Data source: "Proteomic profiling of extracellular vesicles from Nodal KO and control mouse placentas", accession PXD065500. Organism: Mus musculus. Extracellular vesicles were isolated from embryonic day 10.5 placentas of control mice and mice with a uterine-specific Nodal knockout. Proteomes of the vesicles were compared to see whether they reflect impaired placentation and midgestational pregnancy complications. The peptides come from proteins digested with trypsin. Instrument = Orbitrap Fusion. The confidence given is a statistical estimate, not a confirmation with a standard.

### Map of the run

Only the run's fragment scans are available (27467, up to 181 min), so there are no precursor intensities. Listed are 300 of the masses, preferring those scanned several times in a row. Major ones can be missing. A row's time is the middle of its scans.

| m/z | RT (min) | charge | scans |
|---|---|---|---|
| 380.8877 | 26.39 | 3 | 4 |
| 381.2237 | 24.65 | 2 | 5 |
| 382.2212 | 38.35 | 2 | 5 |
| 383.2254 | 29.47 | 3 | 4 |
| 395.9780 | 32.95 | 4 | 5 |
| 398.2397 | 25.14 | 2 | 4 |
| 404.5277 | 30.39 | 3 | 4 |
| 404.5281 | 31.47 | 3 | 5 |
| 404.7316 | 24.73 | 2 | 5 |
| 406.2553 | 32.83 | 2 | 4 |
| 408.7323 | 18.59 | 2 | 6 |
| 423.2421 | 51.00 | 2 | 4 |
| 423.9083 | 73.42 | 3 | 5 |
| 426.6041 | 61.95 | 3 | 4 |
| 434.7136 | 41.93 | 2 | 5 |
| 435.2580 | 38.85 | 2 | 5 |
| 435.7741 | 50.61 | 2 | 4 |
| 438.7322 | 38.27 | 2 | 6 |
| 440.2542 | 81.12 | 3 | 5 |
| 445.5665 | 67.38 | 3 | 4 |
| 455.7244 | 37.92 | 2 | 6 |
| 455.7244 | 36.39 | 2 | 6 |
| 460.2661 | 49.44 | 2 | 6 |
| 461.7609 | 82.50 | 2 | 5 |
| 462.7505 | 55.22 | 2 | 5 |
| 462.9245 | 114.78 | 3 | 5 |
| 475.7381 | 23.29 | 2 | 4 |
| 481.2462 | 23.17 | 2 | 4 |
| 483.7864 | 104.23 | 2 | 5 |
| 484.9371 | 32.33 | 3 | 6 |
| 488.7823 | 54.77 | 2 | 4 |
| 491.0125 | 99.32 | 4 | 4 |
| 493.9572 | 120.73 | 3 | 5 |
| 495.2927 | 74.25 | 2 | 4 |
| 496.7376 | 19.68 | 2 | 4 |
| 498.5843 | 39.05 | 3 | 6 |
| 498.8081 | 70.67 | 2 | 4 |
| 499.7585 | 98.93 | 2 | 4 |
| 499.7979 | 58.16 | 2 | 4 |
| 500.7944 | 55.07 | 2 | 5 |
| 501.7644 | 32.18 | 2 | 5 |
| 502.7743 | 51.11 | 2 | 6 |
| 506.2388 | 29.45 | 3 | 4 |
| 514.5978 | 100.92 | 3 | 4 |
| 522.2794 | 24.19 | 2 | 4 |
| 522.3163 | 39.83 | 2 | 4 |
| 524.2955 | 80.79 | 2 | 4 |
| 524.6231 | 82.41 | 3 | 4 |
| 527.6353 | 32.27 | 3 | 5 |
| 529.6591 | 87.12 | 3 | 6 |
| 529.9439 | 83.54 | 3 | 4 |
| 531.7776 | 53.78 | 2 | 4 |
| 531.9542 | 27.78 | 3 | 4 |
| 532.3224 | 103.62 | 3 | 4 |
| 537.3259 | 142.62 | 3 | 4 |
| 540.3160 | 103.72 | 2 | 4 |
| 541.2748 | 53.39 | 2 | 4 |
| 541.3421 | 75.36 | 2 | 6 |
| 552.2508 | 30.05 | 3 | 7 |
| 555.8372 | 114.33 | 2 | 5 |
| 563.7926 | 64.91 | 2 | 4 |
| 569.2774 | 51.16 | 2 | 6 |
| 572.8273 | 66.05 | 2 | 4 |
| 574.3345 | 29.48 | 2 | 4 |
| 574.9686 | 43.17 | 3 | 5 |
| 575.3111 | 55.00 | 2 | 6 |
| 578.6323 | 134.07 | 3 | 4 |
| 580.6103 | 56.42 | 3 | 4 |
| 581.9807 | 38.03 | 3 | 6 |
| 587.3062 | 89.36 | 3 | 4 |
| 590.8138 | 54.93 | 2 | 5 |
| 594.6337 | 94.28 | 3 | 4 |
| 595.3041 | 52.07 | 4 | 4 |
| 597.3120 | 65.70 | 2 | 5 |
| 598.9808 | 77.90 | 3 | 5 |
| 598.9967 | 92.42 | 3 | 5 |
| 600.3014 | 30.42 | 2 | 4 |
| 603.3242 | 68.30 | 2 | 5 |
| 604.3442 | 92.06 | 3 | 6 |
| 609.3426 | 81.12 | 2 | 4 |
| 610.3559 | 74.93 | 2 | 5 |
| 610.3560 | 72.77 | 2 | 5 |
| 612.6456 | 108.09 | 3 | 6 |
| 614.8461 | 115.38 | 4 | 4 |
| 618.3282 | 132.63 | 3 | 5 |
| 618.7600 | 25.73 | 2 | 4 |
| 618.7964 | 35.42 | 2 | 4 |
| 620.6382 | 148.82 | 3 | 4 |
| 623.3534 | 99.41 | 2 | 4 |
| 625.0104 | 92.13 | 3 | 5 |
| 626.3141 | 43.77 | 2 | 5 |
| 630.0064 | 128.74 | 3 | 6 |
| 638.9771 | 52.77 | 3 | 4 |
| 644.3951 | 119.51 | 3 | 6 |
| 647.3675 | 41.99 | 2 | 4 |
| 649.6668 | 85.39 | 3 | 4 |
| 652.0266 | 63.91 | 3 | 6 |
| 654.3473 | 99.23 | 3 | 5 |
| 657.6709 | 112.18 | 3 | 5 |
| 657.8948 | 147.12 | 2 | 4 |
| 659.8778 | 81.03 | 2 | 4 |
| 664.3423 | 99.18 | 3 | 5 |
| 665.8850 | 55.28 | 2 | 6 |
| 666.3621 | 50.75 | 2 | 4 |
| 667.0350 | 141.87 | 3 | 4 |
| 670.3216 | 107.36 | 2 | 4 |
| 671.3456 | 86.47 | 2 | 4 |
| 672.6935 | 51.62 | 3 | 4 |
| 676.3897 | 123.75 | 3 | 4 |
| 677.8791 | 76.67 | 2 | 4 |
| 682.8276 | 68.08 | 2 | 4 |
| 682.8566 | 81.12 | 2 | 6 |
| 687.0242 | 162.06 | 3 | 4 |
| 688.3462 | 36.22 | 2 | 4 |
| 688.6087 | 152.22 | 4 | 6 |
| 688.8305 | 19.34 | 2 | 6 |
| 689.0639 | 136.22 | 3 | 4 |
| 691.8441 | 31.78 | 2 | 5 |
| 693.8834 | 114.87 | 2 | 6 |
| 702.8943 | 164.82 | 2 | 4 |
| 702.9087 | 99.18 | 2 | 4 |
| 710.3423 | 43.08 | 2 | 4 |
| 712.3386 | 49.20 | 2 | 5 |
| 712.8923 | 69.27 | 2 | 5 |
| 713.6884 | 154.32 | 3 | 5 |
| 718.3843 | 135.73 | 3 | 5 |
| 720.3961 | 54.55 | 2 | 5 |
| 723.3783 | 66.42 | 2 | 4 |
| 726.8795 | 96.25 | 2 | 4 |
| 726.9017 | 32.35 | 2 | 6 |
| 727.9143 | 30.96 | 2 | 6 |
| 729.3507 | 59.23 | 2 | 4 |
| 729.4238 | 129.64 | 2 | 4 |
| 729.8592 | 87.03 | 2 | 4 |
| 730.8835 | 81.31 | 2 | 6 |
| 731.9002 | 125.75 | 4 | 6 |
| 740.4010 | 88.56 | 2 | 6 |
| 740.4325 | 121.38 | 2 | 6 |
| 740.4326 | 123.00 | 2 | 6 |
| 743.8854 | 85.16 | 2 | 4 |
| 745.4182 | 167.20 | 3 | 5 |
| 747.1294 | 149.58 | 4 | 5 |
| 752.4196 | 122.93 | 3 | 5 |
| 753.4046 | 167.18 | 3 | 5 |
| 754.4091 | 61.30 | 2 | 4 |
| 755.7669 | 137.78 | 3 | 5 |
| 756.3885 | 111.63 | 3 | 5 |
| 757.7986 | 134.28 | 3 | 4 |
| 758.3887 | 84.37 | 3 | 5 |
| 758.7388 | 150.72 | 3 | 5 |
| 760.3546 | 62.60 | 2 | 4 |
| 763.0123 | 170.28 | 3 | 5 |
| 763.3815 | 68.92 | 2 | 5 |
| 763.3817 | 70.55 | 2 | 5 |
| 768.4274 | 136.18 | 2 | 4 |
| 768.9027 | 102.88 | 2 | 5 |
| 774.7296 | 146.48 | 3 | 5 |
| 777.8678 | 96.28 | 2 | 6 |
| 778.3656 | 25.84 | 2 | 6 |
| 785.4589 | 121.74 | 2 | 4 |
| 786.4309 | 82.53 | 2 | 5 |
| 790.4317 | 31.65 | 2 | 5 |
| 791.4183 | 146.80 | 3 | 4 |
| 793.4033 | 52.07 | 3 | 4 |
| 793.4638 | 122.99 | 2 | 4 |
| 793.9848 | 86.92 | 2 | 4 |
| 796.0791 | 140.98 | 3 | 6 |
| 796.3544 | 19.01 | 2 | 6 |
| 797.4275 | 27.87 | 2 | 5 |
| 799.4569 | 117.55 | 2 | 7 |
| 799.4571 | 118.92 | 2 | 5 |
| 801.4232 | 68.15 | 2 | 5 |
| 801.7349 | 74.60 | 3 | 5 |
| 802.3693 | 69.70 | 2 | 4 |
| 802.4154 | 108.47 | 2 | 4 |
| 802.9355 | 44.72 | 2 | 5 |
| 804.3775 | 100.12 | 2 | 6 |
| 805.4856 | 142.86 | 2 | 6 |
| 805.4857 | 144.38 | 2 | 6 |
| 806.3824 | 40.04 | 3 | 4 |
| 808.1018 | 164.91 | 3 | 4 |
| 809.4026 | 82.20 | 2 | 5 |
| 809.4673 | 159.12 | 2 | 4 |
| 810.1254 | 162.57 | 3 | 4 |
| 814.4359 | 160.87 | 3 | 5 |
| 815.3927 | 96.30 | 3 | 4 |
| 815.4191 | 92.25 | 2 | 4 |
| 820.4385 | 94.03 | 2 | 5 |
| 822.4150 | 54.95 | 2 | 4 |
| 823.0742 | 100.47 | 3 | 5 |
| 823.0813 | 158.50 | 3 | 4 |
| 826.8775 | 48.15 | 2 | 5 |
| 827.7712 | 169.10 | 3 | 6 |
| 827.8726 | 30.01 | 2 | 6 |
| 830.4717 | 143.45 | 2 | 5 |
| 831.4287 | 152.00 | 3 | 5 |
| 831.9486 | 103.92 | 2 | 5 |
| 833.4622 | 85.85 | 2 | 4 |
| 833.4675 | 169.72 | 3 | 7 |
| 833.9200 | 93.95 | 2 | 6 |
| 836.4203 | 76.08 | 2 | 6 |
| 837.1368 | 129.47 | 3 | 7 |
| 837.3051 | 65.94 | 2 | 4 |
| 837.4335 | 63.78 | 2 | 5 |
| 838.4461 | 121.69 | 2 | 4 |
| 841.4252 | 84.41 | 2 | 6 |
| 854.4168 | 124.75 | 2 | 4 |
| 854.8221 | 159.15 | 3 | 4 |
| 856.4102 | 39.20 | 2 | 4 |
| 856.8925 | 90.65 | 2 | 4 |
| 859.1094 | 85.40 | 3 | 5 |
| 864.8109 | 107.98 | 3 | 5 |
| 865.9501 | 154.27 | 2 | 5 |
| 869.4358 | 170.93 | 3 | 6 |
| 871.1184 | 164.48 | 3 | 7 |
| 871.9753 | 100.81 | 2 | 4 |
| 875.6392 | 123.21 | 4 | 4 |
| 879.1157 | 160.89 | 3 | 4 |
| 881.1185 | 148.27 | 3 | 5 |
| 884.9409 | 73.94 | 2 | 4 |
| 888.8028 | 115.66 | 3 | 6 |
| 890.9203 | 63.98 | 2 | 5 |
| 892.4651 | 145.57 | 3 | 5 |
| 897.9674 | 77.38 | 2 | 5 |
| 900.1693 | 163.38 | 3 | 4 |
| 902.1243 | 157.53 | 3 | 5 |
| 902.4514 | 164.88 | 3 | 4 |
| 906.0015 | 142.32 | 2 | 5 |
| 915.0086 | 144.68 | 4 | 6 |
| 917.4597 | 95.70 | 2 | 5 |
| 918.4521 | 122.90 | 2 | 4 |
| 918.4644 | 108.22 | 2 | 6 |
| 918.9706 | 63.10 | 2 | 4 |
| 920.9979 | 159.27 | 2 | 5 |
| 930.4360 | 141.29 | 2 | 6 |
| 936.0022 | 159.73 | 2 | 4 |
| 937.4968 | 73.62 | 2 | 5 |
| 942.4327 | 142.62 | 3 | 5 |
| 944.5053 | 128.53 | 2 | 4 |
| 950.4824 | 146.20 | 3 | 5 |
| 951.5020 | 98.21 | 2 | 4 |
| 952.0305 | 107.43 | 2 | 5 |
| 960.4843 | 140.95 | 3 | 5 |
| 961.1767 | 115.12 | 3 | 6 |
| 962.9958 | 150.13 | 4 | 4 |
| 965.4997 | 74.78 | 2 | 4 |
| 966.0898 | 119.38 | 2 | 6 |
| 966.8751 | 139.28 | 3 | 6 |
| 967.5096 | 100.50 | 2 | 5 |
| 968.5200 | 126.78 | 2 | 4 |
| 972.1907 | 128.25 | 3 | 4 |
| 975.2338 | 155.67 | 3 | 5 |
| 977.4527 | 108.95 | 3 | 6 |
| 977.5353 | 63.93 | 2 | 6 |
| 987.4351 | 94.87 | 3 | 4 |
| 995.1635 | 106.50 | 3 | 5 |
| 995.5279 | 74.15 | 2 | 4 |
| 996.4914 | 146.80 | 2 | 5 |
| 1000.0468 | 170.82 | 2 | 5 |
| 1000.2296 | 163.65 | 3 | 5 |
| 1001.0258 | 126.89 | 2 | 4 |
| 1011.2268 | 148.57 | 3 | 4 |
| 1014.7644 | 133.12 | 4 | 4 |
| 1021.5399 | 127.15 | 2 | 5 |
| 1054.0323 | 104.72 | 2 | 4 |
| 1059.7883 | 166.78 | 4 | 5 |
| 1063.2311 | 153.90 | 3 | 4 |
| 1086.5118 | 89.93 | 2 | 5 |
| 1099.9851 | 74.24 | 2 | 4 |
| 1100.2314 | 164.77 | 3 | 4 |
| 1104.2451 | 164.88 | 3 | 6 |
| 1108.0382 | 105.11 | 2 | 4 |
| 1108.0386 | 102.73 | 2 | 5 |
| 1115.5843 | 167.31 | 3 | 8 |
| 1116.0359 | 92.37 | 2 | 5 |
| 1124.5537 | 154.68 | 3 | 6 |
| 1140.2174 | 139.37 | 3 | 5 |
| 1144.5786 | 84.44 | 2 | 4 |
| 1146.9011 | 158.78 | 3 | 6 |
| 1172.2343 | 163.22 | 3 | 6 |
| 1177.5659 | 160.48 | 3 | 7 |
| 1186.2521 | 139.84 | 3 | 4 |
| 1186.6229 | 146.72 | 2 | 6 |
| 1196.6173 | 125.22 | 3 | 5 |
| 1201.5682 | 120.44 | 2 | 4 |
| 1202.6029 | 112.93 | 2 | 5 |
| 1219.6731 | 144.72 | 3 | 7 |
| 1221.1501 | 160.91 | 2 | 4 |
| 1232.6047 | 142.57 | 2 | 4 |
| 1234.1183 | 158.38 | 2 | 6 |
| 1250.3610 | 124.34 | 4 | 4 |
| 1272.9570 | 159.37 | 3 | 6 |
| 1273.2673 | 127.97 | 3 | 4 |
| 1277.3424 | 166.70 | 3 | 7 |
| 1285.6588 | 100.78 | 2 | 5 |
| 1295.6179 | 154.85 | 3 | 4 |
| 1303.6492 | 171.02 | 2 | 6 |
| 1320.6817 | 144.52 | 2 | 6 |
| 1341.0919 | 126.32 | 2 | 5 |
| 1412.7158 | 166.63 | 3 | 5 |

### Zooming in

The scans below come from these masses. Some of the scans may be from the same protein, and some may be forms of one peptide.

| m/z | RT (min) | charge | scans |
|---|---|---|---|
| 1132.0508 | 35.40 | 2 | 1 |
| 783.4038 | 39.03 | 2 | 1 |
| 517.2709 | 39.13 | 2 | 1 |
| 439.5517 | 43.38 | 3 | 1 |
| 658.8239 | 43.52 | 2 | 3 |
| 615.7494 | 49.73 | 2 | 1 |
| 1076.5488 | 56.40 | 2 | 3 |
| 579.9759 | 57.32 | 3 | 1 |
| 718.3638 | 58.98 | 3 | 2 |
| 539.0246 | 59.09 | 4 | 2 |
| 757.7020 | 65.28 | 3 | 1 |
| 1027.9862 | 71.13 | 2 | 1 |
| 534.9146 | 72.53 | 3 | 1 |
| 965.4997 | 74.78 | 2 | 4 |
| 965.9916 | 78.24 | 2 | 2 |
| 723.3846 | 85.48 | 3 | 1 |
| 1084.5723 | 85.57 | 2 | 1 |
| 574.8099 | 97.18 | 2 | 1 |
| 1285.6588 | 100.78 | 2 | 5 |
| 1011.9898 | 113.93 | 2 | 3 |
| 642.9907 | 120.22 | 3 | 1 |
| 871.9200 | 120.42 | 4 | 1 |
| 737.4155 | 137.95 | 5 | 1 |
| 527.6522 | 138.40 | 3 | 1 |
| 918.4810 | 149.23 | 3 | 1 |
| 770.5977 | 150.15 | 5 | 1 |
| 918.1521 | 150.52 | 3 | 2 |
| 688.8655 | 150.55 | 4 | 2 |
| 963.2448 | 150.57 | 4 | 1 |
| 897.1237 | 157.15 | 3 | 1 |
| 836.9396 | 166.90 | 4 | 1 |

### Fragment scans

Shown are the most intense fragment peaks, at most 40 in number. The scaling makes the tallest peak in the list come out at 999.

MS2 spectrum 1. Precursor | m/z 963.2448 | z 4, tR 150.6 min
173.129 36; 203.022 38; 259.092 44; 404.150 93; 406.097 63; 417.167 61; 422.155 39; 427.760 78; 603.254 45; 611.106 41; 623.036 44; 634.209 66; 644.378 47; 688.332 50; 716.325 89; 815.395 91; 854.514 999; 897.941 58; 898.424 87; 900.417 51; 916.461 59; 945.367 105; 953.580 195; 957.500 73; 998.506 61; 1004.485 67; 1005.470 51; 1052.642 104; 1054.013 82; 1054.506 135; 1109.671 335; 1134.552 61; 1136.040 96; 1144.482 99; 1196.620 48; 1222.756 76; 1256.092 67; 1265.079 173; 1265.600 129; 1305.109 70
Match: TGEEWLVTVQDTEAHVPDVYEEVLGVVPITTLGPR selected as M+1, probability 0.85; alternatively TGEEWLVTVQ(+0.98)DTEAHVPDVYEEVLGVVPITTLGPR, probability 0.05
The extra dalton could be deamidation or an isotope peak.
Fragment assignments under the best match:
854.514  y8
1109.671  y11
953.580  y9
1054.506  b19^2+ isotope
1052.642  y10
404.150  internal-YEE-H2O
815.395  b7
716.325  b6
898.424  b16^2+
1054.013  b19^2+
427.760  y8^2+
1222.756  y12
1305.109  b23-H2O^2+
1004.485  b18^2+
1256.092  b22-NH3^2+
417.167  b4
916.461  b8
688.332  a6
644.378  y6
603.254  b5
259.092  internal-EE
422.155  internal-YEE

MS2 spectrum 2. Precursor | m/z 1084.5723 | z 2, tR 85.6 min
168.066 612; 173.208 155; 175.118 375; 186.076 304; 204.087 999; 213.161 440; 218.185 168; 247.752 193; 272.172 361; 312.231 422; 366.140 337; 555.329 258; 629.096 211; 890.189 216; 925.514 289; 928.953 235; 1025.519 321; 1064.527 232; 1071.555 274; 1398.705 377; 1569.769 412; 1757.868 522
Match: VLVVGMGNSGTDIAVEASHLAK, probability 0.90
Fragment assignments:
1757.868  y18
213.161  b2
312.231  b3
1569.769  y16
1398.705  y14
925.514  y9
555.329  y5
928.953  y19^2+

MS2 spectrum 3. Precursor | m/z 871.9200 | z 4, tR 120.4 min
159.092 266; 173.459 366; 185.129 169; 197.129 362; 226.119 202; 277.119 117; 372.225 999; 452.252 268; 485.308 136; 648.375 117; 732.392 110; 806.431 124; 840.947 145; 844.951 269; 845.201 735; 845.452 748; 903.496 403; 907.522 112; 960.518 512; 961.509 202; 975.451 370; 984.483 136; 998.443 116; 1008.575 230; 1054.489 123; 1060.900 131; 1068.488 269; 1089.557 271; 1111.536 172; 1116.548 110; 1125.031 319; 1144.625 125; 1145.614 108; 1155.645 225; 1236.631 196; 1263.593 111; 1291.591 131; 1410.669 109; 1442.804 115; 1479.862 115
Match: ALLDFEDKN(+0.98)GDKVMAGDEWLFEGPGTYIPQK, probability 0.70; alternatively something else, probability 0.30
Fragment assignments:
372.225  y3
960.518  y9
903.496  y8
975.451  b18^2+
1125.031  b20^2+
1089.557  y10
1068.488  b19^2+
452.252  y8^2+
159.092  imm(W)
226.119  internal-PQ
961.509  y9 isotope
1236.631  y11
185.129  b2
485.308  y4
1291.591  b23^2+
277.119  internal-FE
648.375  y5
732.392  y6-NH3

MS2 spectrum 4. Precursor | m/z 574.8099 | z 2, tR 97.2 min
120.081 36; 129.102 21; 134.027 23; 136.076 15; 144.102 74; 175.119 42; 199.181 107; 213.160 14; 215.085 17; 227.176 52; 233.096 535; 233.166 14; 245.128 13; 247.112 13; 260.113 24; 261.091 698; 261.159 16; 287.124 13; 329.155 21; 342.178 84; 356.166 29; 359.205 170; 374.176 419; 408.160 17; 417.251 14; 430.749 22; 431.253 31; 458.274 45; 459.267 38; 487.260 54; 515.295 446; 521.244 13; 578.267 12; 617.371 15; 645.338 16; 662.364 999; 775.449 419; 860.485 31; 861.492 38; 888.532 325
Match: C[+58.0055]VLIFGVPSR, probability 0.90
Fragment assignments:
662.364  y6
261.091  b2
233.096  a2
515.295  y5
775.449  y7
374.176  b3
888.532  y8
359.205  y3
199.181  internal-LI-CO
342.178  y3-NH3
487.260  b4
227.176  internal-LI
458.274  y4
175.119  y1
459.267  a4
120.081  imm(F)
356.166  b3-H2O
134.027  a1
261.159  internal-IF
645.338  y6-NH3
213.160  internal-VL
417.251  internal-IFGV
233.166  internal-IF-CO
245.128  y2-NH3

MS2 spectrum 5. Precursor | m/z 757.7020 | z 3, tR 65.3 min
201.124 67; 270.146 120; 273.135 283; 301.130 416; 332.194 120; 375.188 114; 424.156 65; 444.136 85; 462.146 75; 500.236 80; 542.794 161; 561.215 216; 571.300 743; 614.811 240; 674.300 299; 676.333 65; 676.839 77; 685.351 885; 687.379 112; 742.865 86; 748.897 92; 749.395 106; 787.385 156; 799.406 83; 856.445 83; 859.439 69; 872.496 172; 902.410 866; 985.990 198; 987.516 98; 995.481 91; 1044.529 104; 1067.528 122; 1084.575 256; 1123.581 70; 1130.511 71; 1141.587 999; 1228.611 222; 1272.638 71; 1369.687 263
Match: HYC[+58.0055]VILDPMGPDGKNQLGQK, probability 0.90
Fragment assignments:
1141.587  y11
685.351  y13^2+
902.410  b7
571.300  y11^2+
301.130  b2
674.300  b5
273.135  a2
1369.687  y13
1084.575  y10
561.215  b4
985.990  y18^2+
872.496  y8
542.794  y10^2+
787.385  b6
1067.528  y19^2+
332.194  y3
687.379  y6
987.516  y9
742.865  y14^2+
444.136  b3-H2O
799.406  y15^2+
500.236  b8^2+
676.839  y13-NH3^2+
462.146  b3
1272.638  y12
1130.511  b9
1123.581  y11-H2O
424.156  internal-YC[+58.0055]V

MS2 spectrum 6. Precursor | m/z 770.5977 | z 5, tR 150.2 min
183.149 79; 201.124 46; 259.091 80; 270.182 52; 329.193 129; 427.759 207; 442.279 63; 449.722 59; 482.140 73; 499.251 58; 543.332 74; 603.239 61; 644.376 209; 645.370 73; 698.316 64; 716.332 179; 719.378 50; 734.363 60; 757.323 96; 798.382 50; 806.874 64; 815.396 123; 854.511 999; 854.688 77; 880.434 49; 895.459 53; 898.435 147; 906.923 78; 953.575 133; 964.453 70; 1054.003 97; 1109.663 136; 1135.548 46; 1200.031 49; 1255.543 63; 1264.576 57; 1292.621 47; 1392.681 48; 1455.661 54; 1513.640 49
Match: TGEEWLVTVQDTEAHVPDVYEEVLGVVPITTLGPR, probability 0.90
Fragment assignments:
854.511  y8
644.376  y6
427.759  y8^2+
716.332  b6
898.435  b16^2+
1109.663  y11
953.575  y9
329.193  y3
815.396  b7
1054.003  b19^2+
259.091  internal-EE
543.332  y5
645.370  y6 isotope
698.316  b6-H2O
442.279  y4
1255.543  b22-H2O^2+
603.239  b5
1264.576  b22^2+
270.182  internal-VLG
1200.031  b21^2+
1135.548  b20^2+
201.124  internal-VT

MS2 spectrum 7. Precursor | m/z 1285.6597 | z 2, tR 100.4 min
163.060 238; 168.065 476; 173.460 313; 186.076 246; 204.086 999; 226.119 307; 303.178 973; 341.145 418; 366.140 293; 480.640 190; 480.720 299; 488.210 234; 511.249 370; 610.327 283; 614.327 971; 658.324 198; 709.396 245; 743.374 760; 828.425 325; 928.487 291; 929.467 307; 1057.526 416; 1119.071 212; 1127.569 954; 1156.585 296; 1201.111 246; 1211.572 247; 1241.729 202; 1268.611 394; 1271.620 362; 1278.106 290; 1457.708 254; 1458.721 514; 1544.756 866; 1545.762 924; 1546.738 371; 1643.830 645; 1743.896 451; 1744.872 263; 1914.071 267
Match: AVFPQN(+0.98)GLVVSSVDVQSVEPVDQR, probability 0.40; alternatively something else, probability 0.60
Fragment assignments:
303.178  y2
614.327  y5
1545.762  y14 isotope
1544.756  y14
743.374  y6
1643.830  y15
341.145  internal-PQN(+0.98)
1057.526  y9
511.249  internal-PQN(+0.98)GL
1271.620  y11
828.425  b8
929.467  y8
1156.585  y10
928.487  y17^2+
610.327  internal-PQN(+0.98)GLV
1457.708  y13
488.210  internal-FPQN(+0.98)
658.324  b6

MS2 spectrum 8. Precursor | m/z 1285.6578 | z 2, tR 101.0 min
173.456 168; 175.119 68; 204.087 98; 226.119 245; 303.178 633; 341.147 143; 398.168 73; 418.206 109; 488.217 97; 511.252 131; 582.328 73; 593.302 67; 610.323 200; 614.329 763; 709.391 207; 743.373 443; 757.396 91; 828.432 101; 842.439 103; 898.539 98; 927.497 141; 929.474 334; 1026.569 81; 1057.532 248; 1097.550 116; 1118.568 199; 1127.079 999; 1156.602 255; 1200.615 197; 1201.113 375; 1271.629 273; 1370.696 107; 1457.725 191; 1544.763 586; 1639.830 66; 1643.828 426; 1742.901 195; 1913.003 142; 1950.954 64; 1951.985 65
Match: AVFPQN(+0.98)GLVVSSVDVQSVEPVDQR, probability 0.90
Fragment assignments:
1127.079  y21^2+
614.329  y5
303.178  y2
1544.763  y14
743.373  y6
1643.828  y15
929.474  y8
1271.629  y11
1156.602  y10
1057.532  y9
226.119  internal-PQ
610.323  internal-PQN(+0.98)GLV
1118.568  y21-NH3^2+
1742.901  y16
1457.725  y13
341.147  internal-PQN(+0.98)
1913.003  y18
927.497  b9
511.252  internal-PQN(+0.98)GL
418.206  y3
1370.696  y12
842.439  y7
828.432  b8
488.217  internal-FPQN(+0.98)
1026.569  b10
398.168  internal-PQN(+0.98)G
175.119  y1

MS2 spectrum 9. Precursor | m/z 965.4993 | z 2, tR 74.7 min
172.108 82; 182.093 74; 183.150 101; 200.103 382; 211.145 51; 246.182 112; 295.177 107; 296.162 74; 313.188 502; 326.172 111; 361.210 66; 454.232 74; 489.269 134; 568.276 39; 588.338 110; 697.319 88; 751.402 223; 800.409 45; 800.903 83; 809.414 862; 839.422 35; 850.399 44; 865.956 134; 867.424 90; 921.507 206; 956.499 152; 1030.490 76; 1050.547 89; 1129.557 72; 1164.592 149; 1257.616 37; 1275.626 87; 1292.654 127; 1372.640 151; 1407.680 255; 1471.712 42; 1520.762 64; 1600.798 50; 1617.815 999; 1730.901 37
Match: QAIPLDQNEGIYVQDVK, probability 0.99
Fragment assignments:
1617.815  y14
809.414  y14^2+
313.188  b3
200.103  b2
1407.680  y12
751.402  y6
921.507  y8
956.499  precursor-H2O^2+
1164.592  y10
865.956  y15^2+
489.269  y4
1292.654  y11
246.182  y2
326.172  internal-PLD
588.338  y5
295.177  b3-H2O
183.150  internal-IP-CO
1050.547  y9
697.319  internal-PLDQNE
1275.626  y11-NH3
800.903  y14-NH3^2+
172.108  a2
454.232  internal-PLDQ
182.093  b2-H2O
296.162  b3-NH3
361.210  y3
1520.762  y13
211.145  internal-IP
1600.798  y14-NH3
800.409  y14-H2O^2+
568.276  internal-PLDQN
1730.901  y15

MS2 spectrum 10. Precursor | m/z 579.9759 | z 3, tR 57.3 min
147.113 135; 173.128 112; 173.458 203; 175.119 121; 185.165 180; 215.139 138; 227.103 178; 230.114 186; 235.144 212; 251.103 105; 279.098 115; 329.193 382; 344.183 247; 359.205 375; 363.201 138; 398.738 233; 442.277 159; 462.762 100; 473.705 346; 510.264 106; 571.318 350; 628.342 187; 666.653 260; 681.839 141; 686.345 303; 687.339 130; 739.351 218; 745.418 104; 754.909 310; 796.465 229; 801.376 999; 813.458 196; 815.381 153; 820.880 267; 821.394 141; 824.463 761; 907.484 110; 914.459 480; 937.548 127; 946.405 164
Match: TQLREPVLN(+0.98)DELPGR, probability 0.95
Fragment assignments:
801.376  y7
824.463  b7
914.459  y8
329.193  y3
571.318  y5
754.909  y13^2+
686.345  y6
796.465  a7
628.342  b5
230.114  b2
227.103  internal-EP
442.277  y4
363.201  b6^2+
687.339  y6 isotope
937.548  b8
175.119  y1

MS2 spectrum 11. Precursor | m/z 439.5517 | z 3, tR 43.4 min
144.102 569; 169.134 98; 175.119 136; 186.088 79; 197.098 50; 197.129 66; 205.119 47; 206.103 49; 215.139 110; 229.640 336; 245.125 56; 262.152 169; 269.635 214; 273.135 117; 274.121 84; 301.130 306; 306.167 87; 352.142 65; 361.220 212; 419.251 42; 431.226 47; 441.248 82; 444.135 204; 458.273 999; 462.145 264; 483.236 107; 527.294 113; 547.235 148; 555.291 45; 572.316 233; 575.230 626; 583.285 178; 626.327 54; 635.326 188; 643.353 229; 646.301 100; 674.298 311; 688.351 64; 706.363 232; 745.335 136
Match: HYC[+58.0055]IVANPVSR, probability 0.90
Fragment assignments:
458.273  y4
575.230  b4
229.640  y4^2+
674.298  b5
301.130  b2
462.145  b3
572.316  y5
643.353  y6
361.220  y3
444.135  b3-H2O
262.152  y2
547.235  a4
175.119  y1
745.335  b6
273.135  a2
646.301  a5
169.134  internal-PV-CO
441.248  y4-NH3
186.088  internal-AN
197.129  internal-PV
245.125  y2-NH3
626.327  y6-NH3
555.291  y5-NH3
419.251  y8-H2O^2+

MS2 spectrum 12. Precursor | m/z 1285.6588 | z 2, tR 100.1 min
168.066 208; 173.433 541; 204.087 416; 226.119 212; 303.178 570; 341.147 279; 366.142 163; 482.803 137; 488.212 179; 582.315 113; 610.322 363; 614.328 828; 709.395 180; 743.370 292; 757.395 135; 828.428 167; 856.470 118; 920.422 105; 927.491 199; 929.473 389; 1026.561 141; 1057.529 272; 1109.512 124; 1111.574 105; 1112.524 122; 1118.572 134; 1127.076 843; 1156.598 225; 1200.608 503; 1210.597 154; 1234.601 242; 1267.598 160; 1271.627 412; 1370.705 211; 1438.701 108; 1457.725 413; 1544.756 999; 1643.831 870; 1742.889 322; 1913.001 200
The same precursor as scan 8. The peaks in common include that scan's y11, y12, y13, y14, y15, y16, y18 and y21^2+.
Match: AVFPQN(+0.98)GLVVSSVDVQSVEPVDQR, probability 0.95
Fragment assignments:
1544.756  y14
1643.831  y15
1127.076  y21^2+
614.328  y5
303.178  y2
1457.725  y13
1271.627  y11
929.473  y8
610.322  internal-PQN(+0.98)GLV
1742.889  y16
743.370  y6
341.147  internal-PQN(+0.98)
1057.529  y9
1156.598  y10
226.119  internal-PQ
1370.705  y12
1913.001  y18
927.491  b9
488.212  internal-FPQN(+0.98)
828.428  b8
1026.561  b10
1118.572  y21-NH3^2+

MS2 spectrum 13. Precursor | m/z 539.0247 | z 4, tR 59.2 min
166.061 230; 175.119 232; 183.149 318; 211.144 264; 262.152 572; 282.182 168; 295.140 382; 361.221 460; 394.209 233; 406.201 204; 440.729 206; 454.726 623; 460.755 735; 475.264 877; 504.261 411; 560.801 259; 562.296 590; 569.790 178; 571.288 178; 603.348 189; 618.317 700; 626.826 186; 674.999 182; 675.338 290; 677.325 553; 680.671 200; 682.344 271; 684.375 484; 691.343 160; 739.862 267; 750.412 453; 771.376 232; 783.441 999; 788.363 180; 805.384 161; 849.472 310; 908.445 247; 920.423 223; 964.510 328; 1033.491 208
Match: IPPYHYIHVLDQN(+0.98)SNVSR, probability 0.98
Fragment assignments:
475.264  y4
562.296  y5
262.152  y2
677.325  y6
361.221  y3
183.149  a2
211.144  b2
560.801  b9^2+
175.119  y1
771.376  b6
920.423  y8
1033.491  y9
680.671  y17^3+
788.363  y7-NH3
805.384  y7

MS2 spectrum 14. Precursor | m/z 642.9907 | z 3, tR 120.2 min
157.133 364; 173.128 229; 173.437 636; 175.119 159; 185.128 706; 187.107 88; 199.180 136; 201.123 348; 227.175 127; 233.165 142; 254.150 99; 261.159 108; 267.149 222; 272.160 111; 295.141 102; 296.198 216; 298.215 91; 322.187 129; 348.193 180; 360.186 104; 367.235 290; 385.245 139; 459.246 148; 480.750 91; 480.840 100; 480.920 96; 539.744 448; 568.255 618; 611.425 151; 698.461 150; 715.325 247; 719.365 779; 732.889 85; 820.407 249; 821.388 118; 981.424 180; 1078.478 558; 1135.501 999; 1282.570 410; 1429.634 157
Match: LALSIFFGPC[+58.0055]TPYHFR, probability 0.90
Fragment assignments:
1135.501  y9
719.365  y5
185.128  b2
568.255  y9^2+
1078.478  y8
539.744  y8^2+
1282.570  y10
157.133  a2
201.123  internal-LS
367.235  b4-H2O
820.407  y6
715.325  y11^2+
173.128  internal-LS-CO
267.149  internal-FF-CO
981.424  y7
348.193  internal-SIF
175.119  y1
1429.634  y11
459.246  y3
233.165  internal-IF-CO
385.245  b4
322.187  y2
272.160  internal-ALS
261.159  internal-IF
360.186  y5^2+
295.141  internal-FF
254.150  internal-ALS-H2O
298.215  b3

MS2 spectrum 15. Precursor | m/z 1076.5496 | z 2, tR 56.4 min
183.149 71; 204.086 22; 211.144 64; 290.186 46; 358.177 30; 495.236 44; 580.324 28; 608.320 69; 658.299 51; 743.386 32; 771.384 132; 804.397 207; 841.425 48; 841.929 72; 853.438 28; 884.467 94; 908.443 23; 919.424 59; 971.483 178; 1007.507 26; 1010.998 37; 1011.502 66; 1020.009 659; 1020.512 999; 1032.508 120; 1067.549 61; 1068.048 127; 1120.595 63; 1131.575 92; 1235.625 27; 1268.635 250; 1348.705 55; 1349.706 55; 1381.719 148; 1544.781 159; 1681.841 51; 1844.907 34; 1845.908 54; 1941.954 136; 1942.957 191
Compared with scan 13, this peptide measures about 0.99 Da lighter. The peaks in common include scan 13's b2 and b6. Moved by the same mass: scan 13's y7 to 804.397, y8 to 919.424, y9 to 1032.508.
Match: IPPYHYIHVLDQNSNVSR, probability 0.99
Fragment assignments:
1020.512  y17^2+ isotope
1020.009  y17^2+
1268.635  y11
804.397  y7
1942.957  y16 isotope
971.483  y16^2+
1544.781  y13
1381.719  y12
1941.954  y16
771.384  b6
1068.048  precursor-H2O^2+ isotope
1032.508  y9
884.467  b7
1131.575  y10
841.929  y14^2+ isotope
183.149  a2
608.320  b5
1011.502  y17-NH3^2+
211.144  b2
1120.595  b9
1067.549  precursor-H2O^2+
919.424  y8
1349.706  b11 isotope
1348.705  b11
1845.908  y15 isotope
1681.841  y14
658.299  internal-PPYHY
841.425  y14^2+
290.186  b3-H2O
495.236  internal-PPYH
1010.998  y17-H2O^2+
1844.907  y15
743.386  a6
358.177  internal-PPY
580.324  a5

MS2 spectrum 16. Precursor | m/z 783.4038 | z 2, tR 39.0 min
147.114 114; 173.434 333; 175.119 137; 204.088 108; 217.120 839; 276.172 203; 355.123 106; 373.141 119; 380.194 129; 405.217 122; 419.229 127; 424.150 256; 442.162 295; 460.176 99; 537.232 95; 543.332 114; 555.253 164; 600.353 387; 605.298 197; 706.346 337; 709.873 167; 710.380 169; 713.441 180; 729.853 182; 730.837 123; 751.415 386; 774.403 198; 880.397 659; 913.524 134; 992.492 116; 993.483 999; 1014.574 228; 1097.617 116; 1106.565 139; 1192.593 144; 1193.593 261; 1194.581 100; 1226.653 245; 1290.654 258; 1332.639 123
Match: FKEM(+15.99)TEALGPGTIR, probability 0.99
Fragment assignments:
600.353  y6
751.415  precursor-CH4SO^2+
1290.654  y12
1226.653  y12-CH4SO
1014.574  y10
276.172  b2
774.403  precursor-H2O^2+
713.441  y7
710.380  y13^2+ isotope
709.873  y13^2+
175.119  y1
913.524  y9
405.217  b3
1097.617  y11-CH4SO
543.332  y5

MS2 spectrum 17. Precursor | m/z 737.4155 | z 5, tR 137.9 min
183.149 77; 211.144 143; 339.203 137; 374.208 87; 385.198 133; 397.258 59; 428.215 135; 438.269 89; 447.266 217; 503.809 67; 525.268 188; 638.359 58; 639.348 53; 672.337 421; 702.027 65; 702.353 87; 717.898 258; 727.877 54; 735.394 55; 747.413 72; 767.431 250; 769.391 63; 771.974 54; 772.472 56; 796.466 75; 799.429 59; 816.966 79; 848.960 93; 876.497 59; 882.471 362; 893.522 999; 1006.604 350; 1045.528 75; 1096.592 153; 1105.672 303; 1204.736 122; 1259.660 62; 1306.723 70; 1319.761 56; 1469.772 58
Match: LAQDPFPLYPGELLEKDITPLQVVLPNTALHLK, probability 0.90
Fragment assignments:
893.522  y8
672.337  b6
882.471  b8
1006.604  y9
1105.672  y10
447.266  y8^2+
525.268  b5
211.144  internal-PL
339.203  internal-PLQ
428.215  b4
1204.736  y11
438.269  internal-PLQV
374.208  internal-PLY
183.149  internal-PL-CO
796.466  y7
1045.528  b9
503.809  y9^2+
769.391  b7
397.258  y3
876.497  y8-NH3
772.472  y14^2+ isotope
1319.761  y24^2+
771.974  y14^2+

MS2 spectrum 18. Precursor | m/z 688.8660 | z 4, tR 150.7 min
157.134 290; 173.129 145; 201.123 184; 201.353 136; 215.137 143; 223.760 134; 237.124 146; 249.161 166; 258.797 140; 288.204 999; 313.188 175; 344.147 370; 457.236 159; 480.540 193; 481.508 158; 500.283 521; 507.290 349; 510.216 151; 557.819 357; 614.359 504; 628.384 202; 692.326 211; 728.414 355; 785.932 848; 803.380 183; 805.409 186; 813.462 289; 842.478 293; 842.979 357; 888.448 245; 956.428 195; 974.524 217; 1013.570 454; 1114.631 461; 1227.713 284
Match: ALQTDYITYIDDLLTSINAKPDLR, probability 0.99
Fragment assignments:
288.204  y2
785.932  y14^2+
500.283  y4
614.359  y11^2+
1114.631  y10
1013.570  y9
344.147  internal-IDD
557.819  y10^2+
842.979  y15^2+ isotope
728.414  y13^2+
507.290  y9^2+
842.478  y15^2+
157.134  a2
813.462  y7
1227.713  y11
888.448  b8-H2O
974.524  y17^2+
692.326  b6
628.384  y5
805.409  b7
201.123  internal-SI
313.188  b3
457.236  internal-IDDL
173.129  internal-SI-CO
215.137  internal-IT

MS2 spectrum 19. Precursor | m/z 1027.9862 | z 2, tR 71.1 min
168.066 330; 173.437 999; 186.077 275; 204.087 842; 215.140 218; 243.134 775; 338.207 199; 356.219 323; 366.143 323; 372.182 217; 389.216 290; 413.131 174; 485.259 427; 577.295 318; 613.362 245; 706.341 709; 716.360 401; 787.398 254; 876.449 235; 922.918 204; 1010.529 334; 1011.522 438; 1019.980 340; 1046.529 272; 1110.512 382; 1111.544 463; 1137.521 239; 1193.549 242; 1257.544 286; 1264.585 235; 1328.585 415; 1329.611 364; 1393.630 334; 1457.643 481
Match: ELLELEAM(+15.99)SM(+15.99)AVESTGNAK, probability 0.99
Fragment assignments:
243.134  b2
706.341  y7
1457.643  y14
485.259  b4
1328.585  y13
1110.512  y11
1329.611  y13 isotope
1393.630  y14-CH4SO
356.219  b3
577.295  y6
389.216  y4
1257.544  y12
787.398  y8-H2O
1193.549  y12-CH4SO
876.449  y9
1264.585  y13-CH4SO
215.140  a2
372.182  y4-NH3
338.207  b3-H2O

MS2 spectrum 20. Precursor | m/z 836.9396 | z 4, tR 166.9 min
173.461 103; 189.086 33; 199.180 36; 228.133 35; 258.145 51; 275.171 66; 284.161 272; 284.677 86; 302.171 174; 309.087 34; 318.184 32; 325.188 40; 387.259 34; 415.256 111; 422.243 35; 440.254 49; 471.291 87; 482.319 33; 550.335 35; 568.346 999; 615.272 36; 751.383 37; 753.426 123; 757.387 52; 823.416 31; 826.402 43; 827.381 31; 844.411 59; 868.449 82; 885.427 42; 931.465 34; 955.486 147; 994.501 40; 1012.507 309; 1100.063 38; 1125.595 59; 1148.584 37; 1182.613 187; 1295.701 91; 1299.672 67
Match: STLITDGSSPINLFNTAFGLLGLGSDGQPPVQK, probability 0.90
Fragment assignments:
568.346  y5
1012.507  y10
284.161  b3-H2O
1182.613  y12
302.171  b3
955.486  y9
753.426  y7
415.256  b4
1295.701  y13
471.291  y4
284.677  y5^2+
868.449  y8
1299.672  b13
275.171  y2
844.411  b9-H2O
1125.595  y11
757.387  b8-H2O
258.145  y2-NH3
325.188  internal-PIN
994.501  y10-H2O
228.133  internal-IN
422.243  internal-QPPV
387.259  a4
189.086  b2
318.184  internal-FGL

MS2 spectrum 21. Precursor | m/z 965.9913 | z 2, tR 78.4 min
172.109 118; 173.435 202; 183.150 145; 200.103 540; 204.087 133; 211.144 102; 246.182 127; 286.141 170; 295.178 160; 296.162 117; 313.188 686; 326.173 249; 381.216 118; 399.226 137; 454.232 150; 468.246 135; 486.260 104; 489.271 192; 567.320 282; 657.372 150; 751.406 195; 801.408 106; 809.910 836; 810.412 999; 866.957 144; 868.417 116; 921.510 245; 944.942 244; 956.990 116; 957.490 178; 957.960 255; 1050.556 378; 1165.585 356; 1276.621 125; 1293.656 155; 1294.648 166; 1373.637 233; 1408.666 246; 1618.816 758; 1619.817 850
Against scan 9, the neutral mass is about 0.98 Da heavier. Recurring here: scan 9's b2, b3, y2, y4, y6, y8 and y9. Moved by the same mass, divided by the ion's charge: scan 9's y10 to 1165.585, y11 to 1293.656, y12 to 1408.666, y14 to 1618.816, y14^2+ to 809.910.
Match: QAIPLDQN(+0.98)EGIYVQDVK, probability 0.99
Fragment assignments:
810.412  y14^2+ isotope
1619.817  y14 isotope
809.910  y14^2+
1618.816  y14
313.188  b3
200.103  b2
1050.556  y9
1165.585  y10
326.173  internal-PLD
1408.666  y12
921.510  y8
751.406  y6
489.271  y4
957.490  precursor-NH3^2+
1294.648  y11 isotope
295.178  b3-H2O
1293.656  y11
454.232  internal-PLDQ
183.150  internal-IP-CO
246.182  y2
1276.621  y11-NH3
172.109  a2
296.162  b3-NH3
956.990  precursor-H2O^2+
801.408  y14-NH3^2+
211.144  internal-IP

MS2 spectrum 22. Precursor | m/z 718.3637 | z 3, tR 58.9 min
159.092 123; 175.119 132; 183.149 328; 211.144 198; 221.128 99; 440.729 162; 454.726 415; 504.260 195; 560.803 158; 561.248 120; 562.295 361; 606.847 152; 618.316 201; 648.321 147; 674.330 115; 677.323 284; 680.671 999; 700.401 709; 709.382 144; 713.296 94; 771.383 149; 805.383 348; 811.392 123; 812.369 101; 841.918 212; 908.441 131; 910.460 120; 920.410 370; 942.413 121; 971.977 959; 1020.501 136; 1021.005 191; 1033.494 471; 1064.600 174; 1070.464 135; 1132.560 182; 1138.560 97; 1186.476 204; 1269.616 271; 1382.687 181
Same neutral mass as scan 13, in a different charge state and at about the same time. Recurring here: scan 13's b9^2+, y1, y5, y6, y7, y8, y9 and y17^3+.
Match: IPPYHYIHVLDQN(+0.98)SNVSR, probability 0.90
Fragment assignments:
680.671  y17^3+
971.977  y16^2+
1033.494  y9
920.410  y8
562.295  y5
805.383  y7
183.149  a2
677.323  y6
1269.616  y11
841.918  y14^2+
211.144  b2
1021.005  y17^2+ isotope
1132.560  y10
560.803  b9^2+
771.383  b6
648.321  y16^3+
1020.501  y17^2+
175.119  y1
811.392  internal-PYHYIH
561.248  internal-PYHY
674.330  internal-PYHYI

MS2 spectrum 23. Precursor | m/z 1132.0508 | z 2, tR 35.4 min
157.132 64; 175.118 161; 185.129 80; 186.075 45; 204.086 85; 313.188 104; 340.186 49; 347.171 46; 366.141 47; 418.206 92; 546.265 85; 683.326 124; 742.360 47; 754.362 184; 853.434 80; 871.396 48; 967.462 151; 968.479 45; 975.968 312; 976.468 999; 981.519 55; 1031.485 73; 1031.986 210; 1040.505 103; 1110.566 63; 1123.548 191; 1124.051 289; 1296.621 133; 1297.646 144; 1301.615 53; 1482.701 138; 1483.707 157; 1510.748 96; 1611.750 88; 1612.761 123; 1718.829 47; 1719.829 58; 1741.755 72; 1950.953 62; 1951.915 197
Match: ALQPLEEGEGEEKVAHQAGDR, probability 0.99
Fragment assignments:
975.968  y18^2+
1124.051  precursor-NH3^2+ isotope
1123.548  precursor-NH3^2+
754.362  y7
175.118  y1
1483.707  y14 isotope
967.462  b9
1297.646  y12 isotope
1482.701  y14
1296.621  y12
683.326  y6
1612.761  y15 isotope
313.188  b3
418.206  y4
1611.750  y15
546.265  y5
185.129  b2
853.434  y8
1031.485  y19-NH3^2+
157.132  a2
1110.566  y10
1950.953  y18
981.519  y9
340.186  internal-PLE
347.171  y3
968.479  b9 isotope

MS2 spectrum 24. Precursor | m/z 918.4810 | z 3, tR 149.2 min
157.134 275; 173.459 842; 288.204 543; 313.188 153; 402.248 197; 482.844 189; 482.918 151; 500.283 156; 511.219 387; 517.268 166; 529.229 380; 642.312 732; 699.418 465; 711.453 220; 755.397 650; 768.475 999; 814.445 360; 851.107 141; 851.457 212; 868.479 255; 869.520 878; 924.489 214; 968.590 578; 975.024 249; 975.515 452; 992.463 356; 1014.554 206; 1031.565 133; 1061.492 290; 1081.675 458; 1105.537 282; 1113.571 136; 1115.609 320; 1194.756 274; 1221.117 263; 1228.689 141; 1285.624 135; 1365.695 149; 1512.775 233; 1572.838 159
Compared with scan 18, the neutral mass is about 0.99 Da heavier. The peaks in common include that scan's b3, y2 and y4. Moved by the same mass, divided by the ion's charge: that scan's y7 to 814.445, y9 to 1014.554, y10 to 1115.609, y11 to 1228.689, y17^2+ to 975.024.
Match: ALQTDYITYIDDLLTSIN(+0.98)AKPDLR, probability 0.90
Fragment assignments:
288.204  y2
699.418  y6
975.515  y17^2+ isotope
814.445  y7
1115.609  y10
157.134  a2
1221.117  y21^2+
975.024  y17^2+
924.489  y16^2+
1014.554  y9
500.283  y4
313.188  b3
1228.689  y11
1031.565  y18^2+

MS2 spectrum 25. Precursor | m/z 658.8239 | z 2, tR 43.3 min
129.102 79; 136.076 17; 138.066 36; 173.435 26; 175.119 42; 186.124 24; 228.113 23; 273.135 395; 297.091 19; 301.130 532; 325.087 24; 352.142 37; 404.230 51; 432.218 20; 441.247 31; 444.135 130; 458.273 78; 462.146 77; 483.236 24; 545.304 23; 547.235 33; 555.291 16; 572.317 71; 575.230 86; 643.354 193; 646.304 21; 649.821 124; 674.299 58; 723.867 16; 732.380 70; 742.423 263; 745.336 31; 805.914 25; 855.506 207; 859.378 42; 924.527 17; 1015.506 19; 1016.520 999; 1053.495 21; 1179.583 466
Same neutral mass as scan 11, at another charge and at about the same time. Recurring here: scan 11's b3, b4, b5, b6, y1, y4, y5 and y6.
Match: HYC[+58.0055]IVANPVSR, probability 0.90
Fragment assignments:
1016.520  y9
301.130  b2
1179.583  y10
273.135  a2
742.423  y7
855.506  y8
643.354  y6
444.135  b3-H2O
649.821  precursor-H2O^2+
575.230  b4
458.273  y4
462.146  b3
572.317  y5
674.299  b5
859.378  b7
175.119  y1
547.235  a4
745.336  b6
441.247  y4-NH3
325.087  internal-YC[+58.0055]
646.304  a5
297.091  internal-YC[+58.0055]-CO
136.076  imm(Y)
555.291  y5-NH3

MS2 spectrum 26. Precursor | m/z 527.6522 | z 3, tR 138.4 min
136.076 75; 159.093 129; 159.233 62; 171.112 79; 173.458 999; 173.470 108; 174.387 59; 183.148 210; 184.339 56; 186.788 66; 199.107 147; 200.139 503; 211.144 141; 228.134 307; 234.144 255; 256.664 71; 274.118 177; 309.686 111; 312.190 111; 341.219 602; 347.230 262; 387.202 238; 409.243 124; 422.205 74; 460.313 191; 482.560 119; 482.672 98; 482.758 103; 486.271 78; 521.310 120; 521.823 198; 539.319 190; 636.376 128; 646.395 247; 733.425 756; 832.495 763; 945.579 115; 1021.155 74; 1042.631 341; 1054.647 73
Match: NLLPTPIVSWLISK, probability 0.99
Fragment assignments:
832.495  y7
733.425  y6
341.219  b3
200.139  a2
1042.631  y9
228.134  b2
347.230  y3
234.144  y2
646.395  y5
387.202  internal-SWL
183.148  internal-LP-CO
521.823  y9^2+
460.313  y4
539.319  b5
274.118  internal-SW
199.107  internal-PT
211.144  internal-LP
159.093  imm(W)
636.376  b6
409.243  internal-LPTP
521.310  b5-H2O
945.579  y8
312.190  internal-LPT
171.112  internal-PT-CO
486.271  internal-IVSW

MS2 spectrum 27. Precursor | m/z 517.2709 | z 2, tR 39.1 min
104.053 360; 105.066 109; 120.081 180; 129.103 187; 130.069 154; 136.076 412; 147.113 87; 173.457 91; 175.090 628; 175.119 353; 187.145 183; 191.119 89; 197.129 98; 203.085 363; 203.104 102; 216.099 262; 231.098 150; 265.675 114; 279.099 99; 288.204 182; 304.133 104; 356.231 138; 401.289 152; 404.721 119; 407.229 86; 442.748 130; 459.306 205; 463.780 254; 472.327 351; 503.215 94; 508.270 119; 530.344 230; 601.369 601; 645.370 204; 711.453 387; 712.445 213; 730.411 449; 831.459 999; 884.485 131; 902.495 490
Match: MATEEAIIR, probability 0.99
Fragment assignments:
831.459  y7
175.090  a2
601.369  y5
902.495  y8
730.411  y6
203.085  b2
104.053  imm(M)
175.119  y1
472.327  y4
288.204  y2
401.289  y3
231.098  internal-TE
884.485  y8-H2O
442.748  y8-H2O^2+
508.270  precursor-H2O^2+
304.133  b3
203.104  internal-TE-CO
407.229  y7-H2O^2+

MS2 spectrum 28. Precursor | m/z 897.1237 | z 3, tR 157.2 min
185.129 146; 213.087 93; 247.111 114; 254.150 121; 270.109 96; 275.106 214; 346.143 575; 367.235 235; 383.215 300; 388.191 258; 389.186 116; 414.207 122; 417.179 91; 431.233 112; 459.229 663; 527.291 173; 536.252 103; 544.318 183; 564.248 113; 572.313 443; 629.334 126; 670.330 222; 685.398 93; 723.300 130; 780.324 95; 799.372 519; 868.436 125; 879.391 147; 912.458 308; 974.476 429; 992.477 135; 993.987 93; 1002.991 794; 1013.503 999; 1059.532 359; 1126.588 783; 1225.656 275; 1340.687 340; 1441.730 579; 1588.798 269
Match: ALC[+58.0055]LLLGPDFFTDVITIETADHAR, probability 0.90
Fragment assignments:
1013.503  y9
1002.991  y18^2+
1126.588  y10
459.229  b4
1441.730  y13
346.143  b3
799.372  y7
572.313  b5
974.476  y17^2+
1059.532  y19^2+
1340.687  y12
912.458  y8
383.215  y3
1225.656  y11
1588.798  y14
388.191  internal-LC[+58.0055]L
670.330  y6
275.106  internal-LC[+58.0055]
544.318  a5
185.129  b2
723.300  internal-PDFFTD
868.436  y15^2+
247.111  internal-LC[+58.0055]-CO
431.233  a4
270.109  internal-GPD
993.987  y18-H2O^2+
213.087  internal-PD
685.398  b6
417.179  internal-GPDF

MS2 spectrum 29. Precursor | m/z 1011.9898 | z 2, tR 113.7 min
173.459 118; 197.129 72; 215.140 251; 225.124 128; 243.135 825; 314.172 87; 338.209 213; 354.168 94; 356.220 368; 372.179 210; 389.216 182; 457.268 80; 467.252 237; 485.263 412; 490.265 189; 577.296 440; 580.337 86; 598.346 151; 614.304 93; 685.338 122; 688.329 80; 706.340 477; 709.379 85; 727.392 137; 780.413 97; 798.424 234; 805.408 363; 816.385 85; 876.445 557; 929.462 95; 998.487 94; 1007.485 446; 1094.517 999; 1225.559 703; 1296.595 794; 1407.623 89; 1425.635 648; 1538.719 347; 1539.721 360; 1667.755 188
Against scan 19, this peptide measures about 31.99 Da lighter. Shared peaks include scan 19's b2, b3, b4, y4, y6, y7 and y9. Moved by the same mass: that scan's y12 to 1225.559, y13 to 1296.595, y14 to 1425.635.
Match: ELLELEAMSMAVESTGNAK, probability 0.99
Fragment assignments:
1094.517  y11
243.135  b2
1296.595  y13
1225.559  y12
1425.635  y14
876.445  y9
706.340  y7
1007.485  y10
577.296  y6
485.263  b4
356.220  b3
805.408  y8
1539.721  y15 isotope
1538.719  y15
215.140  a2
467.252  b4-H2O
798.424  b7
338.209  b3-H2O
372.179  internal-ELE
490.265  y5
1667.755  y16
389.216  y4
598.346  b5
727.392  b6
225.124  b2-H2O
780.413  b7-H2O
929.462  b8
354.168  internal-ELE-H2O
998.487  b9-H2O
1407.623  y14-H2O
314.172  internal-LEA
580.337  b5-H2O
709.379  b6-H2O
457.268  a4
688.329  y7-H2O

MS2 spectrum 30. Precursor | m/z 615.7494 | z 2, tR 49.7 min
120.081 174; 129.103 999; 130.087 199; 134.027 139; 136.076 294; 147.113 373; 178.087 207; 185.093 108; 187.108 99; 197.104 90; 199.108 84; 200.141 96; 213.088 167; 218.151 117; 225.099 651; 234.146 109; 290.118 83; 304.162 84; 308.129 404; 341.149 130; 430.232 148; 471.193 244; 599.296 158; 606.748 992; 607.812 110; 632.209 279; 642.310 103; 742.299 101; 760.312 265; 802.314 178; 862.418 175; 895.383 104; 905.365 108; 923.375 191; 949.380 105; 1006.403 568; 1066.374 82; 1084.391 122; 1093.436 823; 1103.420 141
Match: HSGFGLC[+58.0055]YC[+58.0055]K, probability 0.90
Fragment assignments:
129.103  y1-H2O
606.748  precursor-H2O^2+
1093.436  y9
225.099  b2
1006.403  y8
308.129  y2
147.113  y1
136.076  imm(Y)
632.209  y4
760.312  b7
471.193  y3
130.087  y1-NH3
923.375  b8
802.314  y6
120.081  imm(F)
599.296  b6
1084.391  b9
905.365  b8-H2O
949.380  y7
895.383  a8
742.299  b7-H2O
197.104  a2
290.118  y2-H2O
1066.374  b9-H2O

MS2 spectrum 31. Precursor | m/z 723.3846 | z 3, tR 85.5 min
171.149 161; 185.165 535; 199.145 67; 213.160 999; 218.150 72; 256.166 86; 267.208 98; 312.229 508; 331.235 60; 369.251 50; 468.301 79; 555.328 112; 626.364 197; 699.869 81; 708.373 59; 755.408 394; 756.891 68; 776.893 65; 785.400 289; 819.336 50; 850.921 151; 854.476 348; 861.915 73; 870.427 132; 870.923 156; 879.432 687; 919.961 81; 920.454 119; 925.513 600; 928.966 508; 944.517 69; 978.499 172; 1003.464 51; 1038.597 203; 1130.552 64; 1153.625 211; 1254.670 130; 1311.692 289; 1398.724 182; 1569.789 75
Same neutral mass as scan 2, in a different charge state and at about the same time. Shared peaks include that scan's b2, b3, y5, y9, y14, y16 and y19^2+.
Match: VLVVGMGNSGTDIAVEASHLAK, probability 0.99
Fragment assignments:
213.160  b2
879.432  y18^2+
925.513  y9
185.165  a2
312.229  b3
928.966  y19^2+
755.408  y7
854.476  y8
785.400  y16^2+
1311.692  y13
1153.625  y11
1038.597  y10
626.364  y6
1398.724  y14
978.499  y20^2+
171.149  internal-VV-CO
870.923  y18-NH3^2+
850.921  y17^2+
870.427  y18-H2O^2+
1254.670  y12
920.454  y19-NH3^2+
555.328  y5
256.166  internal-VVG
699.869  y14^2+
919.961  y19-H2O^2+
1569.789  y16
218.150  y2
756.891  y15^2+
199.145  internal-VV
776.893  y16-NH3^2+
1130.552  b12
331.235  y3
369.251  internal-LVVG

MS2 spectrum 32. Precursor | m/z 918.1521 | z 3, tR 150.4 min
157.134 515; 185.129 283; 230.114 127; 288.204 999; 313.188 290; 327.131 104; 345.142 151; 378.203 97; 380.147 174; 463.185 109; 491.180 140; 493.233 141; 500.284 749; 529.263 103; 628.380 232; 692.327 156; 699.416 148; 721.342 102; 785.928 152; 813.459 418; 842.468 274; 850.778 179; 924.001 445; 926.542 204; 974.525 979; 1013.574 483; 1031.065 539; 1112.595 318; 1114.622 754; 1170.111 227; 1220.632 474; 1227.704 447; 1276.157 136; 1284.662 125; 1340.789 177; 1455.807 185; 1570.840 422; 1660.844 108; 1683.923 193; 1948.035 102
Same neutral mass as scan 18, in a different charge state and at about the same time. The peaks in common include scan 18's y5, y7, y9, y10, y11, y14^2+, y15^2+ and y17^2+.
Match: ALQTDYITYIDDLLTSINAKPDLR, probability 0.99
Fragment assignments:
288.204  y2
974.525  y17^2+
1114.622  y10
500.284  y4
1031.065  y18^2+
157.134  a2
1013.574  y9
1220.632  y21^2+
1227.704  y11
924.001  y16^2+
1570.840  y14
813.459  y7
1112.595  y19^2+
313.188  b3
185.129  b2
842.468  y15^2+
628.380  y5
1170.111  y20^2+
926.542  y8
1683.923  y15
1455.807  y13
1340.789  y12
380.147  internal-TDY
692.327  b6
785.928  y14^2+
345.142  internal-QTD
699.416  y6
493.233  internal-TDYI
1276.157  y22-NH3^2+
230.114  internal-QT
1284.662  y22^2+
327.131  internal-QTD-H2O
529.263  b5
1948.035  y17
378.203  internal-YIT

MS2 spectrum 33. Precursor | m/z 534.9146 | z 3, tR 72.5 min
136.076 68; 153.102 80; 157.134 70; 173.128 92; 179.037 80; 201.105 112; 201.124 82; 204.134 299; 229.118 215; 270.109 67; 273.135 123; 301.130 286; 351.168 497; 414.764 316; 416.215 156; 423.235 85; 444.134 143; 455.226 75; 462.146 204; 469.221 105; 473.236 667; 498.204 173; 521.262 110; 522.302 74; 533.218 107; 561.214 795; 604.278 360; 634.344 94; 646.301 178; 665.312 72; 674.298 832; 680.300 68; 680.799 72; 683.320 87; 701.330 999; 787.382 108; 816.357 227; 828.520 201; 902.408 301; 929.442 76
Compared with scan 5, this peptide measures about 668.36 Da lighter. Shared peaks include that scan's b2, b3, b4, b5, b6 and b7. Moved by the same mass: scan 5's y8 to 204.134 (y2 here), y10 to 416.215 (y4 here), y11 to 473.236 (y5 here), y12 to 604.278 (y6 here), y13 to 701.330 (y7 here).
Match: HYC[+58.0055]VILDPMGPDGK, probability 0.90
Fragment assignments:
701.330  y7
674.298  b5
561.214  b4
473.236  y5
351.168  y7^2+
604.278  y6
902.408  b7
204.134  y2
301.130  b2
816.357  y8
229.118  internal-LD
462.146  b3
646.301  a5
498.204  internal-PMGPD
416.215  y4
444.134  b3-H2O
273.135  a2
787.382  b6
533.218  a4
683.320  y7-H2O
201.124  internal-LD-CO
929.442  y9
455.226  y5-H2O
136.076  imm(Y)
270.109  internal-GPD

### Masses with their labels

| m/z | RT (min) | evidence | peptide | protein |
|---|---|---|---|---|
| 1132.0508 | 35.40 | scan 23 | ALQPLEEGEGEEKVAHQAGDR | Mvp |
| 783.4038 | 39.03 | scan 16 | FKEM(+15.99)TEALGPGTIR | Mvp |
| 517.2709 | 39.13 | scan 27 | MATEEAIIR | Mvp |
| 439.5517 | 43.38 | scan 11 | HYC[+58.0055]IVANPVSR | Mvp |
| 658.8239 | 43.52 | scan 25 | HYC[+58.0055]IVANPVSR | Mvp |
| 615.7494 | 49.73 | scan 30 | HSGFGLC[+58.0055]YC[+58.0055]K | Fmo1 |
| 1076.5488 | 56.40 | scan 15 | IPPYHYIHVLDQNSNVSR | Mvp |
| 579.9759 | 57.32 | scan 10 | TQLREPVLN(+0.98)DELPGR | Fmo1 |
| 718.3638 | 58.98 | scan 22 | IPPYHYIHVLDQN(+0.98)SNVSR | Mvp |
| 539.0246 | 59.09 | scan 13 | IPPYHYIHVLDQN(+0.98)SNVSR | Mvp |
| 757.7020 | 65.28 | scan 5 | HYC[+58.0055]VILDPMGPDGKNQLGQK | Mvp |
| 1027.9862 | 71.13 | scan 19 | ELLELEAM(+15.99)SM(+15.99)AVESTGNAK | Mvp |
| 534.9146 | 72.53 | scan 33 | HYC[+58.0055]VILDPMGPDGK | Mvp |
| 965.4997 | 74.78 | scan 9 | QAIPLDQNEGIYVQDVK | Mvp |
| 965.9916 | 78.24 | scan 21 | QAIPLDQN(+0.98)EGIYVQDVK | Mvp |
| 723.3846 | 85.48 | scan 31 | VLVVGMGNSGTDIAVEASHLAK | Fmo1 |
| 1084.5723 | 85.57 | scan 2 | VLVVGMGNSGTDIAVEASHLAK | Fmo1 |
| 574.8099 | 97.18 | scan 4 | C[+58.0055]VLIFGVPSR | Alad |
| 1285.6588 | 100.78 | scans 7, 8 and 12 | AVFPQN(+0.98)GLVVSSVDVQSVEPVDQR | Mvp |
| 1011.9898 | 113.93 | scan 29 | ELLELEAMSMAVESTGNAK | Mvp |
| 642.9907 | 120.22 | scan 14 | LALSIFFGPC[+58.0055]TPYHFR | Fmo1 |
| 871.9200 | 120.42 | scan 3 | ALLDFEDKN(+0.98)GDKVMAGDEWLFEGPGTYIPQK (uncertain) | Mvp, if the peptide is right |
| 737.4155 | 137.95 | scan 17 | LAQDPFPLYPGELLEKDITPLQVVLPNTALHLK | Mvp |
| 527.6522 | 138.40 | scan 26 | NLLPTPIVSWLISK | Fmo1 |
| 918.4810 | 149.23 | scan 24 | ALQTDYITYIDDLLTSIN(+0.98)AKPDLR | Fmo1 |
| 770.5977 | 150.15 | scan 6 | TGEEWLVTVQDTEAHVPDVYEEVLGVVPITTLGPR | Mvp |
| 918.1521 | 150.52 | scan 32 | ALQTDYITYIDDLLTSINAKPDLR | Fmo1 |
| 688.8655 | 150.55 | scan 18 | ALQTDYITYIDDLLTSINAKPDLR | Fmo1 |
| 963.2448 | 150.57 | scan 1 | TGEEWLVTVQDTEAHVPDVYEEVLGVVPITTLGPR selected as M+1 | Mvp |
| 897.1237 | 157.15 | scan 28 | ALC[+58.0055]LLLGPDFFTDVITIETADHAR | Mvp |
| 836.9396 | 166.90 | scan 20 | STLITDGSSPINLFNTAFGLLGLGSDGQPPVQK | Mvp |

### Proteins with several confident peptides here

- Scans 1, 5, 6, 8, 9, 11, 12, 13, 15, 16, 17, 19, 20, 21, 22, 23, 25, 27, 28, 29 and 33: 14 peptides of Major vault protein (Mvp, Q9EQK5). These scans cover residues 1-27, 57-67, 92-124, 245-299, 336-356, 378-394, 513-536, 626-649, 705-723, 795-808 and 829-861 of its 861 residues. Scans 3 and 7 may belong here too.
- Scans 2, 10, 14, 18, 24, 26, 30, 31 and 32: 6 peptides of Flavin-containing monooxygenase 1 (Fmo1, P50285). These scans cover residues 187-208, 245-258, 277-291, 417-450 and 459-474 of its 532 residues.